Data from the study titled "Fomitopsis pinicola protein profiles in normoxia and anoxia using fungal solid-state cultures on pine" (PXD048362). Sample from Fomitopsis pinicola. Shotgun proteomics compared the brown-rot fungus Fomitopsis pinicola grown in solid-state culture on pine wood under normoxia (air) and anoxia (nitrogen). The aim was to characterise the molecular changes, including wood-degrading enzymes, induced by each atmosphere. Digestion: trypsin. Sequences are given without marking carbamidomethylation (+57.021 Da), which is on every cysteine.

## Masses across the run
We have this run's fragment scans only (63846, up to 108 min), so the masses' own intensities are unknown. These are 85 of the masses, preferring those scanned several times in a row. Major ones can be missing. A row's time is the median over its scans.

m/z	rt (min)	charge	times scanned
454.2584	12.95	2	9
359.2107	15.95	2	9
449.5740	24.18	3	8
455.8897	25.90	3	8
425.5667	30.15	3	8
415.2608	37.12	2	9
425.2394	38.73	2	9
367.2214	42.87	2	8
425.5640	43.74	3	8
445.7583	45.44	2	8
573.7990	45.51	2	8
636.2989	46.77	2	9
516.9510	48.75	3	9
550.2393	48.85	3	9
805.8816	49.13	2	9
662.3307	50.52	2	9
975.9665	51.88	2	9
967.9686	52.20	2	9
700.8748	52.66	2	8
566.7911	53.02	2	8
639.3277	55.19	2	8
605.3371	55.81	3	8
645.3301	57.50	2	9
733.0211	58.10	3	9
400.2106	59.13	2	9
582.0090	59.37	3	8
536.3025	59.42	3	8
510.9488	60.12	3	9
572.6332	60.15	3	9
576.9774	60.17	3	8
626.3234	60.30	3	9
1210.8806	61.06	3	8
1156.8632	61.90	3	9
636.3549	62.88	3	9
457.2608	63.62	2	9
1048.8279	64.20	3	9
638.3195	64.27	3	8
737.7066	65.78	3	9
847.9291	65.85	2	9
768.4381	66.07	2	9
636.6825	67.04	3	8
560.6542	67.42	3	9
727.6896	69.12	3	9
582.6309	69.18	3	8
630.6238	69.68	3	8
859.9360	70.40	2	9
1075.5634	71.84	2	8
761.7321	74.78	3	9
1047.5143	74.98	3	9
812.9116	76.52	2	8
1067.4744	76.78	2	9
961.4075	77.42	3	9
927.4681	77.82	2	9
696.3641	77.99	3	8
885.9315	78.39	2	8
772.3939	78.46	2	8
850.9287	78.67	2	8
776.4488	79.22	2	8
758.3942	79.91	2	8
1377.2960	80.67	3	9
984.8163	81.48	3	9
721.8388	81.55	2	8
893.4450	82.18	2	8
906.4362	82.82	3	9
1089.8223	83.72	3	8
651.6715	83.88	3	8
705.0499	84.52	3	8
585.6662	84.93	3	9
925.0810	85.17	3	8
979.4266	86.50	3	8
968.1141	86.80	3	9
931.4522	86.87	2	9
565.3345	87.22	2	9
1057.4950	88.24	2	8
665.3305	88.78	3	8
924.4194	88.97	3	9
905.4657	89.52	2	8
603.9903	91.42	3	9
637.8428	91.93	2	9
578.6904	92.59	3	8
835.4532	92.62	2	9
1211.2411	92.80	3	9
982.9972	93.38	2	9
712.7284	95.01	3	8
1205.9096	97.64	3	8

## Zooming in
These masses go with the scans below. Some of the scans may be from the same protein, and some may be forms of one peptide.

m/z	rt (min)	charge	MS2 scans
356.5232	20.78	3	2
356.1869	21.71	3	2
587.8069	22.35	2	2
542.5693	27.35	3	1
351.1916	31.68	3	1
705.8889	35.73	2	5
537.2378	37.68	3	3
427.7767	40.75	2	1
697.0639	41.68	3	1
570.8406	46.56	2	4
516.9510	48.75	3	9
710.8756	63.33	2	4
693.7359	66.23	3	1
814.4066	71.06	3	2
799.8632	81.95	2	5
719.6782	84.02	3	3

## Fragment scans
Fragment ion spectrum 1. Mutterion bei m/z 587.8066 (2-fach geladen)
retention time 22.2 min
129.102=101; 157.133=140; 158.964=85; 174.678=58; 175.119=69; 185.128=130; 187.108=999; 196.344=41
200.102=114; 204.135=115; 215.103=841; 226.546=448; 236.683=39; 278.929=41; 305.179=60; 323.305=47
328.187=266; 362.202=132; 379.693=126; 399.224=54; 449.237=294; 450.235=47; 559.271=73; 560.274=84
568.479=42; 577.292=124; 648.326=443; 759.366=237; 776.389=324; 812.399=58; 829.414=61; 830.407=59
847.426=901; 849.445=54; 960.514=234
Best hit: DVIAQAQSGTGK
Conf.: secure
Protein: ATP-dependent RNA helicase eIF4A (DAEQUDRAFT_707245, A0A165RZL3, Daedalea quercina)
Assignments:
- 204.135: y2
- 305.179: y3
- 362.202: y4
- 449.237: y5
- 577.292: y6
- 648.326: y7
- 776.389: y8
- 847.426: y9
- 960.514: y10
- 215.103: b2
- 328.187: b3
- 399.224: b4
- 129.102: y1-H2O
- 560.274: y6-NH3
- 759.366: y8-NH3
- 379.693: y8-H2O++
- 829.414: y9-H2O
- 830.407: y9-NH3
- 187.108: a2
- 157.133: internal-IA-CO
- 185.128: internal-IA
- 200.102: internal-AQ

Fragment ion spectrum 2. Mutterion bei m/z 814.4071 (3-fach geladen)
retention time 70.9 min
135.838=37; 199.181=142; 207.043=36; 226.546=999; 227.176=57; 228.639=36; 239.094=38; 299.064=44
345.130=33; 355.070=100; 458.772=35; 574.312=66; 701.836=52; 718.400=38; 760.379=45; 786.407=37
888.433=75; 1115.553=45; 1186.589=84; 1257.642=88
Best hit: LLSNGDAAEAEIAANLQADHVYR
Conf.: probable
Protein: NADH-ubiquinone oxidoreductase (FOMPIDRAFT_71875, S8F2I5, Fomitopsis schrenkii)
Assignments:
- 574.312: y4
- 760.379: y6
- 888.433: y7
- 1115.553: y9
- 1186.589: y10
- 1257.642: y11
- 227.176: b2
- 199.181: a2

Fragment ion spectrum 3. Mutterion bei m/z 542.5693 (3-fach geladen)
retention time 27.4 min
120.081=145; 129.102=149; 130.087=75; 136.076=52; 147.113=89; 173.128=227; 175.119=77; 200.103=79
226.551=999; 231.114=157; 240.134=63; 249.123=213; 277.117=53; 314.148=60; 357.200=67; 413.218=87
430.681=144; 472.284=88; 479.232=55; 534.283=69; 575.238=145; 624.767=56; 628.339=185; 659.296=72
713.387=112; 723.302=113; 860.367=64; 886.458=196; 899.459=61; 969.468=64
Best hit: EFTVSAMHGDM(+15.99)EQK
Conf.: probable
Protein: ATP-dependent RNA helicase eIF4A (DAEQUDRAFT_707245, A0A165RZL3, Daedalea quercina)
Assignments:
- 147.113: y1
- 723.302: y6
- 860.367: y7
- 430.681: y7++
- 575.238: y10++
- 624.767: y11++
- 277.117: b2
- 129.102: y1-H2O
- 130.087: y1-NH3
- 659.296: y6-CH4SO
- 249.123: a2
- 120.081: F immonium

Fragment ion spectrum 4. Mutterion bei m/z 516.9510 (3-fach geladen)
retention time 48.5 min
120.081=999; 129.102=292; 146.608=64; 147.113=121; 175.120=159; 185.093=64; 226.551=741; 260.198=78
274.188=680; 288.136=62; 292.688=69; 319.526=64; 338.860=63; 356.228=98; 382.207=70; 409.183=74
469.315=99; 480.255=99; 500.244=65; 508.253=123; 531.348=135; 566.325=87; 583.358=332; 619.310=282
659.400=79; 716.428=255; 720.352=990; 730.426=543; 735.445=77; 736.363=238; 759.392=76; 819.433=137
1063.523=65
Best hit: KGVAINFVTTEDVR
Conf.: secure
Protein: ATP-dependent RNA helicase eIF4A (DAEQUDRAFT_707245, A0A165RZL3, Daedalea quercina)
Assignments:
- 175.120: y1
- 274.188: y2
- 619.310: y5
- 720.352: y6
- 819.433: y7
- 356.228: b4
- 469.315: b5
- 583.358: b6
- 730.426: b7
- 500.244: y4-H2O
- 1063.523: y9-NH3
- 566.325: b6-NH3
- 120.081: F immonium

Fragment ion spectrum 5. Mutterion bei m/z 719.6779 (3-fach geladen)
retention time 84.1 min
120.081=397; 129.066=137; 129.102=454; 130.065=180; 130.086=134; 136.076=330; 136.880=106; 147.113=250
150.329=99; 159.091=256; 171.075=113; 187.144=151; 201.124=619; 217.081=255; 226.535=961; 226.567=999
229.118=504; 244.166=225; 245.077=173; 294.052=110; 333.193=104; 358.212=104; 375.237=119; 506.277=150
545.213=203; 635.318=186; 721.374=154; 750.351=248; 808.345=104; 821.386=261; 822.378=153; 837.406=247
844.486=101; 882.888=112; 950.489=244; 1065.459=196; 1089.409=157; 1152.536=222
Best hit: TDTIKIFCLDEADEMLSR
Conf.: probable
Protein: ATP-dependent RNA helicase eIF4A (DAEQUDRAFT_707245, A0A165RZL3, Daedalea quercina)
Assignments:
- 375.237: y3
- 506.277: y4
- 635.318: y5
- 750.351: y6
- 821.386: y7
- 1065.459: y9
- 217.081: b2
- 358.212: y3-NH3
- 882.888: b15-H2O++
- 120.081: F immonium

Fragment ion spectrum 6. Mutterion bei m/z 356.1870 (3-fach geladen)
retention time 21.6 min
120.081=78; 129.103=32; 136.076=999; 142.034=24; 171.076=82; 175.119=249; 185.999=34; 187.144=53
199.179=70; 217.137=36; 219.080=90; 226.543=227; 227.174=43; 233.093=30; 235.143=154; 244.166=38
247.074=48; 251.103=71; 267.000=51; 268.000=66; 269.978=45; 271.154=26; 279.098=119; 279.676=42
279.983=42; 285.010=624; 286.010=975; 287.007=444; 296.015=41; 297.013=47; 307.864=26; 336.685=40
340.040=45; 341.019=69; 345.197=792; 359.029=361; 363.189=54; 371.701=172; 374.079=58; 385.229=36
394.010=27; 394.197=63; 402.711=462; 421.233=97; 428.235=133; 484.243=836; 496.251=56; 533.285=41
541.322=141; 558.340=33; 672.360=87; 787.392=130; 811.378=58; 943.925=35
Best hit: VYDMINRR
Conf.: secure
Protein: ATP-dependent RNA helicase eIF4A (DAEQUDRAFT_707245, A0A165RZL3, Daedalea quercina)
Assignments:
- 175.119: y1
- 279.676: y4++
- 345.197: y5++
- 402.711: y6++
- 484.243: y7++
- 428.235: y3-NH3
- 541.322: y4-NH3
- 672.360: y5-NH3
- 336.685: y5-NH3++
- 787.392: y6-NH3
- 394.197: y6-NH3++
- 235.143: a2
- 219.080: internal-DM-CO
- 247.074: internal-DM
- 251.103: internal-YD-CO
- 271.154: internal-NR
- 279.098: internal-YD
- 136.076: Y immonium

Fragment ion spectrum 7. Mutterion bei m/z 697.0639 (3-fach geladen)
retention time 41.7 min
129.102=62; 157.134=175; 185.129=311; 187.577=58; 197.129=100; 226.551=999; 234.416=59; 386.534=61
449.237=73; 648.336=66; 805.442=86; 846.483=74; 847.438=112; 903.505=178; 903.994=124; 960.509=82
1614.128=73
Against scan 1, this peptide measures about 914.57 Da heavier. The peaks in common include scan 1's y5, y7, y9 and y10.
Best hit: AIVPVIKGHDVIAQAQSGTGK
Conf.: probable
Protein: ATP-dependent RNA helicase eIF4A (DAEQUDRAFT_707245, A0A165RZL3, Daedalea quercina)
Assignments:
- 449.237: y5
- 648.336: y7
- 847.438: y9
- 960.509: y10
- 805.442: y16++
- 903.505: y18++
- 185.129: b2
- 129.102: y1-H2O
- 157.134: a2
- 197.129: internal-VP

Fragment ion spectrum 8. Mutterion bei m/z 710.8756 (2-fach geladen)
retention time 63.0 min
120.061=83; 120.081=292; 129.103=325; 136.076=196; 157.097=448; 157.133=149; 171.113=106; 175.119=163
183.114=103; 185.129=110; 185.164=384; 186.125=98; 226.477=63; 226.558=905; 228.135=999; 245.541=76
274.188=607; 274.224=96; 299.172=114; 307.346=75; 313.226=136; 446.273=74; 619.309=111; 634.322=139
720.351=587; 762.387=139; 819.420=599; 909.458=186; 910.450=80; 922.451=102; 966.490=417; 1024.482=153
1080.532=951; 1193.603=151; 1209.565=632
Against scan 4, the neutral mass is about 128.09 Da lighter. Shared peaks include that scan's y1, y2, y5, y6 and y7. Shifted by that mass: that scan's b4 to 228.135 (b3 here).
Best hit: GVAINFVTTEDVR
Conf.: secure
Protein: ATP-dependent RNA helicase eIF4A (DAEQUDRAFT_707245, A0A165RZL3, Daedalea quercina)
Assignments:
- 175.119: y1
- 274.188: y2
- 619.309: y5
- 720.351: y6
- 819.420: y7
- 966.490: y8
- 1080.532: y9
- 157.097: b2
- 228.135: b3
- 129.103: a2
- 157.133: internal-AI-CO
- 171.113: internal-VA
- 185.129: internal-AI
- 299.172: internal-AIN
- 120.081: F immonium
Probably mixed in: VIGGADFQASFGPR (2+), giving y7 762.387, y8 909.458, y9 1024.482, y12 1209.565

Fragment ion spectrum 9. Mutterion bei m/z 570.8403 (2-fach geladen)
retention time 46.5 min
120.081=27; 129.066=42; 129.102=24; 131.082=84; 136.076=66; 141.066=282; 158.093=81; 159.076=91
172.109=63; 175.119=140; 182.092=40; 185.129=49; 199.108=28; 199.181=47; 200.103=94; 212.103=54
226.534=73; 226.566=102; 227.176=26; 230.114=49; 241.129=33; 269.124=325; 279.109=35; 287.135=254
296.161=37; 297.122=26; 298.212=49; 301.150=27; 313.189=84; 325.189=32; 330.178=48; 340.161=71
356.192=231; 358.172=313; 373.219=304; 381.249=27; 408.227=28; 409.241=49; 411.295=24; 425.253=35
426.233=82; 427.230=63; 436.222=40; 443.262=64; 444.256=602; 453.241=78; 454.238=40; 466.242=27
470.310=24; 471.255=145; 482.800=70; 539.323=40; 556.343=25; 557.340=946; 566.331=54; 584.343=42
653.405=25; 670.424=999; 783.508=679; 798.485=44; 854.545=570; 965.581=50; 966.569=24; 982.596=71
Best hit: GTQALILAPTR
Conf.: secure
Protein: ATP-dependent RNA helicase eIF4A (DAEQUDRAFT_707245, A0A165RZL3, Daedalea quercina)
Assignments:
- 175.119: y1
- 373.219: y3
- 444.256: y4
- 557.340: y5
- 670.424: y6
- 783.508: y7
- 854.545: y8
- 982.596: y9
- 159.076: b2
- 287.135: b3
- 358.172: b4
- 471.255: b5
- 584.343: b6
- 966.569: b10
- 158.093: y1-NH3
- 356.192: y3-NH3
- 427.230: y4-NH3
- 965.581: y9-NH3
- 482.800: y9-H2O++
- 141.066: b2-H2O
- 269.124: b3-H2O
- 340.161: b4-H2O
- 453.241: b5-H2O
- 566.331: b6-H2O
- 131.082: a2
- 330.178: a4
- 443.262: a5
- 556.343: a6
- 172.109: internal-QA-CO
- 185.129: internal-AL
- 199.108: internal-PT
- 199.181: internal-LI-CO
- 200.103: internal-QA
- 212.103: internal-TQ-H2O
- 227.176: internal-LI
- 230.114: internal-TQ
- 298.212: internal-ALI
- 301.150: internal-TQA
- 313.189: internal-QAL
- 411.295: internal-ALIL

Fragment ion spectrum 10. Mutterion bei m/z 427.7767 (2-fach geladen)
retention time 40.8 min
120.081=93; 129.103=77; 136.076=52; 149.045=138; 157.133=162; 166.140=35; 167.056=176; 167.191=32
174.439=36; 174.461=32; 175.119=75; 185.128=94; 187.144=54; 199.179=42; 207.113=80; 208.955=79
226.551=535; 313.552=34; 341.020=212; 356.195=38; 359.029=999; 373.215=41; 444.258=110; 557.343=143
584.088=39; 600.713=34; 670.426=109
Relative to scan 9, the neutral mass is about 286.13 Da lighter. Shared peaks include scan 9's y1, y3, y4, y5 and y6. Shifted by that mass: that scan's b5 to 185.128 (b2 here).
Best hit: ALILAPTR
Conf.: secure
Protein: ATP-dependent RNA helicase eIF4A (DAEQUDRAFT_707245, A0A165RZL3, Daedalea quercina)
Assignments:
- 175.119: y1
- 373.215: y3
- 444.258: y4
- 557.343: y5
- 670.426: y6
- 185.128: b2
- 356.195: y3-NH3
- 157.133: a2

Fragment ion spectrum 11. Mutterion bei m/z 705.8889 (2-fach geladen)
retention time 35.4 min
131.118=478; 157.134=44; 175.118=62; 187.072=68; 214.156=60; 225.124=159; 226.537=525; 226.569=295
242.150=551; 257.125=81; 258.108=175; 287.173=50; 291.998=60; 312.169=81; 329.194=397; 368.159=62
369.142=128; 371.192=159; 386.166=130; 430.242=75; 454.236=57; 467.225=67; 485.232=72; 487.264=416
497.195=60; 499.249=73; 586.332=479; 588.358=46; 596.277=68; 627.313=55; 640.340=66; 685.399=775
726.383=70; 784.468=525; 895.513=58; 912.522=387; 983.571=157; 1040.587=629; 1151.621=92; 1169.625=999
Best hit: LQEGAQVVVGTPGR
Conf.: secure
Protein: ATP-dependent RNA helicase eIF4A (DAEQUDRAFT_707245, A0A165RZL3, Daedalea quercina)
Assignments:
- 175.118: y1
- 329.194: y3
- 430.242: y4
- 487.264: y5
- 586.332: y6
- 685.399: y7
- 784.468: y8
- 912.522: y9
- 983.571: y10
- 1040.587: y11
- 1169.625: y12
- 242.150: b2
- 371.192: b3
- 499.249: b5
- 627.313: b6
- 726.383: b7
- 312.169: y3-NH3
- 895.513: y9-NH3
- 1151.621: y12-H2O
- 640.340: y13-H2O++
- 225.124: b2-NH3
- 214.156: a2
- 187.072: internal-EG
- 257.125: internal-GAQ
- 258.108: internal-QE
- 386.166: internal-QEGA

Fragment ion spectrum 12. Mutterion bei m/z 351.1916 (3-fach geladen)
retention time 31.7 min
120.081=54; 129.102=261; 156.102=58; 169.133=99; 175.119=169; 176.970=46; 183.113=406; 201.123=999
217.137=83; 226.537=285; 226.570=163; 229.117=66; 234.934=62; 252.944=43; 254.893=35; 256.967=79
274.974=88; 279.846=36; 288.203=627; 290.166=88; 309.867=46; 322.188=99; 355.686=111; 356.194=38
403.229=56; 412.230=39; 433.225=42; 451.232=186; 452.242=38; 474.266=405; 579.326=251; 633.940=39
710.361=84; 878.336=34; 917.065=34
Best hit: EVLMKEFR
Conf.: secure
Protein: ATP-dependent RNA helicase eIF4A (DAEQUDRAFT_707245, A0A165RZL3, Daedalea quercina)
Assignments:
- 175.119: y1
- 322.188: y2
- 451.232: y3
- 579.326: y4
- 290.166: y4++
- 710.361: y5
- 355.686: y5++
- 412.230: y6++
- 229.117: b2
- 433.225: y3-H2O
- 403.229: y6-H2O++
- 201.123: a2
- 120.081: F immonium

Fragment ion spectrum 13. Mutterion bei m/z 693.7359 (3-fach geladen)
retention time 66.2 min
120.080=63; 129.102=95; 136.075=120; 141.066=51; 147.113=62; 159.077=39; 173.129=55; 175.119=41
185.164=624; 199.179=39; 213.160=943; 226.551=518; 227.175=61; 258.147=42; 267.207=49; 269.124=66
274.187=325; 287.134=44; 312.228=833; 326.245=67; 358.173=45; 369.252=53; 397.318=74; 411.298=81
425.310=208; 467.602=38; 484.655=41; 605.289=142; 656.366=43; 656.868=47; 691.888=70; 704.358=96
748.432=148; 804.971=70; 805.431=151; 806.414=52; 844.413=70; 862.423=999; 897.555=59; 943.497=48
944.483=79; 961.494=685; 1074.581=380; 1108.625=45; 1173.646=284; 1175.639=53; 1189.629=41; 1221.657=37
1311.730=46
Against scan 9, the neutral mass is about 938.52 Da heavier. Recurring here: that scan's b2, b3 and b4. Shifted by that mass: that scan's y3 to 1311.730 (y11 here).
Best hit: GTQALILAPTRELAQQIQK
Conf.: probable
Protein: ATP-dependent RNA helicase eIF4A (DAEQUDRAFT_707245, A0A165RZL3, Daedalea quercina)
Assignments:
- 147.113: y1
- 1311.730: y11
- 656.366: y11++
- 691.888: y12++
- 748.432: y13++
- 804.971: y14++
- 159.077: b2
- 287.134: b3
- 358.173: b4
- 129.102: y1-H2O
- 258.147: y2-NH3
- 141.066: b2-H2O
- 269.124: b3-H2O
- 656.868: y11++ iso1
Probably mixed in: VIVIVGTVTDDVR (2+), giving y1 175.119, b2 213.160, y2 274.187, b3 312.228, b4 425.310, y5 605.289, y6 704.358, y8 862.423, y9 961.494, y10 1074.581, y11 1173.646

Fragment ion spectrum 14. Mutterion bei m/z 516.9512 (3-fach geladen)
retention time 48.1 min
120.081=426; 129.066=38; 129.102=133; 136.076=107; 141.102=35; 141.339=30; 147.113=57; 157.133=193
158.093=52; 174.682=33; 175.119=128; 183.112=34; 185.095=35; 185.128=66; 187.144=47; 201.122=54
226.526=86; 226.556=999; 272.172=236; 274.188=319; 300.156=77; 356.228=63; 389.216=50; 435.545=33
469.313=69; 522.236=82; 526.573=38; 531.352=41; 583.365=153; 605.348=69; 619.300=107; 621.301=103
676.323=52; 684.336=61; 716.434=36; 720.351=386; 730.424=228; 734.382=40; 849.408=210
The same precursor as scan 4 and at about the same time. Recurring here: scan 4's b4, b5, b7, y1, y2, y5 and y6.
Best hit: KGVAINFVTTEDVR
Conf.: secure
Protein: ATP-dependent RNA helicase eIF4A (DAEQUDRAFT_707245, A0A165RZL3, Daedalea quercina)
Assignments:
- 175.119: y1
- 274.188: y2
- 389.216: y3
- 619.300: y5
- 720.351: y6
- 356.228: b4
- 469.313: b5
- 730.424: b7
- 158.093: y1-NH3
- 120.081: F immonium

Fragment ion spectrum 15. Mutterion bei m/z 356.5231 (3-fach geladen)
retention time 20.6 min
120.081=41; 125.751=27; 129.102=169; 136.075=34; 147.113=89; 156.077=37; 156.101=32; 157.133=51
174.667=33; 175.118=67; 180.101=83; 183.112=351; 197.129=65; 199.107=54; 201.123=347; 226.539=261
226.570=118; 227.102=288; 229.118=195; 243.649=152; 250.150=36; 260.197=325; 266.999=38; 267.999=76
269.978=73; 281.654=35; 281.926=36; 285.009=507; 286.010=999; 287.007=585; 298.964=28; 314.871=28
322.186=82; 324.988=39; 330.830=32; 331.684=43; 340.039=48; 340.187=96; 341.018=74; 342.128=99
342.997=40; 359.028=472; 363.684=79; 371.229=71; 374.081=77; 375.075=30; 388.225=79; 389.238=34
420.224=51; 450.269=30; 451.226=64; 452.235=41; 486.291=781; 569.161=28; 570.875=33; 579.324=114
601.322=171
Compared with scan 12, the neutral mass is about 15.99 Da heavier. Recurring here: that scan's b2, y1, y2, y3 and y4. Shifted by that mass, divided by the ion's charge: scan 12's y5++ to 363.684, y6++ to 420.224.
Best hit: EVLM(+15.99)KEFR
Conf.: probable
Protein: ATP-dependent RNA helicase eIF4A (DAEQUDRAFT_707245, A0A165RZL3, Daedalea quercina)
Assignments:
- 175.118: y1
- 322.186: y2
- 451.226: y3
- 579.324: y4
- 363.684: y5++
- 420.224: y6++
- 229.118: b2
- 281.654: y4-NH3++
- 331.684: y5-CH4SO++
- 388.225: y6-CH4SO++
- 201.123: a2
- 120.081: F immonium

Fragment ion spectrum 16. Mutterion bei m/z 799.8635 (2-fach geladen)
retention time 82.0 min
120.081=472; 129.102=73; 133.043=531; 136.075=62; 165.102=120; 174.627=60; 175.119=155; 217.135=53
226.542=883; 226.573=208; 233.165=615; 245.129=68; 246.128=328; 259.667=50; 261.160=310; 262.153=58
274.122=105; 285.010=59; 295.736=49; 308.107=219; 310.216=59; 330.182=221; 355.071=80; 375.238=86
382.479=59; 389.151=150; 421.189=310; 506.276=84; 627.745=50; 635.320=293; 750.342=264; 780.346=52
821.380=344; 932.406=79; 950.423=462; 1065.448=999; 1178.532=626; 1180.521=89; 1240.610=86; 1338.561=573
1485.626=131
Compared with scan 5, the neutral mass is about 558.30 Da lighter. The peaks in common include scan 5's y3, y4, y5, y6, y7 and y9.
Best hit: IFCLDEADEMLSR
Conf.: secure
Protein: ATP-dependent RNA helicase eIF4A (DAEQUDRAFT_707245, A0A165RZL3, Daedalea quercina)
Assignments:
- 175.119: y1
- 262.153: y2
- 375.238: y3
- 506.276: y4
- 635.320: y5
- 750.342: y6
- 821.380: y7
- 950.423: y8
- 1065.448: y9
- 1178.532: y10
- 1338.561: y11
- 1485.626: y12
- 261.160: b2
- 421.189: b3
- 932.406: y8-H2O
- 233.165: a2
- 217.135: internal-ML-CO
- 245.129: internal-ML
- 246.128: internal-CL-CO
- 274.122: internal-CL
- 308.107: internal-FC
- 389.151: internal-CLD
- 120.081: F immonium
- 133.043: C(cam) immonium

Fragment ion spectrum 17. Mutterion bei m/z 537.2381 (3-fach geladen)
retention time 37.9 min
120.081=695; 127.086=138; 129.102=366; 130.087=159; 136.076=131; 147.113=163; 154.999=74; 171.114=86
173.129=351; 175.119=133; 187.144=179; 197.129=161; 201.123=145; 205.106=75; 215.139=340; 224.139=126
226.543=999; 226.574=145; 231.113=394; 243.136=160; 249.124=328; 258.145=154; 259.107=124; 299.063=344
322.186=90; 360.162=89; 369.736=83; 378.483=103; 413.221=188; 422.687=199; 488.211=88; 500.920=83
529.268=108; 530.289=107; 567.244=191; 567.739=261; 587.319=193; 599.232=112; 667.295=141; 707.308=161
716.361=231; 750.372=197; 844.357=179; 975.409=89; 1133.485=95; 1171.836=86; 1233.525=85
Compared with scan 3, the neutral mass is about 15.99 Da lighter. Recurring here: scan 3's y1. Shifted by that mass, divided by the ion's charge: scan 3's y6 to 707.308, y7 to 844.357, y7++ to 422.687, y10++ to 567.244.
Best hit: EFTVSAMHGDMEQK
Conf.: probable
Protein: ATP-dependent RNA helicase eIF4A (DAEQUDRAFT_707245, A0A165RZL3, Daedalea quercina)
Assignments:
- 147.113: y1
- 707.308: y6
- 844.357: y7
- 422.687: y7++
- 975.409: y8
- 488.211: y8++
- 1133.485: y10
- 567.244: y10++
- 667.295: y12++
- 129.102: y1-H2O
- 130.087: y1-NH3
- 258.145: y2-NH3
- 259.107: b2-H2O
- 360.162: b3-H2O
- 249.124: a2
- 120.081: F immonium

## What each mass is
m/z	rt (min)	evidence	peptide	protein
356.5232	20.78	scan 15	EVLM(+15.99)KEFR	ATP-dependent RNA helicase eIF4A (A0A165RZL3)
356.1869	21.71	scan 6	VYDMINRR	ATP-dependent RNA helicase eIF4A (A0A165RZL3)
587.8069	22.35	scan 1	DVIAQAQSGTGK	ATP-dependent RNA helicase eIF4A (A0A165RZL3)
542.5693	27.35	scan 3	EFTVSAMHGDM(+15.99)EQK	ATP-dependent RNA helicase eIF4A (A0A165RZL3)
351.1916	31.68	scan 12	EVLMKEFR	ATP-dependent RNA helicase eIF4A (A0A165RZL3)
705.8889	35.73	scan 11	LQEGAQVVVGTPGR	ATP-dependent RNA helicase eIF4A (A0A165RZL3)
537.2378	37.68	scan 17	EFTVSAMHGDMEQK	ATP-dependent RNA helicase eIF4A (A0A165RZL3)
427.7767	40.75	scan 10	ALILAPTR	ATP-dependent RNA helicase eIF4A (A0A165RZL3)
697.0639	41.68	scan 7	AIVPVIKGHDVIAQAQSGTGK	ATP-dependent RNA helicase eIF4A (A0A165RZL3)
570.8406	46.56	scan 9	GTQALILAPTR	ATP-dependent RNA helicase eIF4A (A0A165RZL3)
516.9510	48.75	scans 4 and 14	KGVAINFVTTEDVR	ATP-dependent RNA helicase eIF4A (A0A165RZL3)
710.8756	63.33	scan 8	GVAINFVTTEDVR	ATP-dependent RNA helicase eIF4A (A0A165RZL3)
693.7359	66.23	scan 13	GTQALILAPTRELAQQIQK	ATP-dependent RNA helicase eIF4A (A0A165RZL3)
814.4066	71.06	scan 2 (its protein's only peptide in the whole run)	LLSNGDAAEAEIAANLQADHVYR	NADH-ubiquinone oxidoreductase (S8F2I5) (rests on one peptide)
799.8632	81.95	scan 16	IFCLDEADEMLSR	ATP-dependent RNA helicase eIF4A (A0A165RZL3)
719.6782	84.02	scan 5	TDTIKIFCLDEADEMLSR	ATP-dependent RNA helicase eIF4A (A0A165RZL3)

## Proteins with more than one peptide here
- Scans 1, 3, 4, 5, 6, 7, 8, 9, 10, 11, 12, 13, 14, 15, 16 and 17: 13 peptides of ATP-dependent RNA helicase eIF4A (DAEQUDRAFT_707245, A0A165RZL3, Daedalea quercina). These scans cover residues 54-74, 92-110, 139-160, 164-181, 287-300, 303-310 and 360-373 of its 397 residues.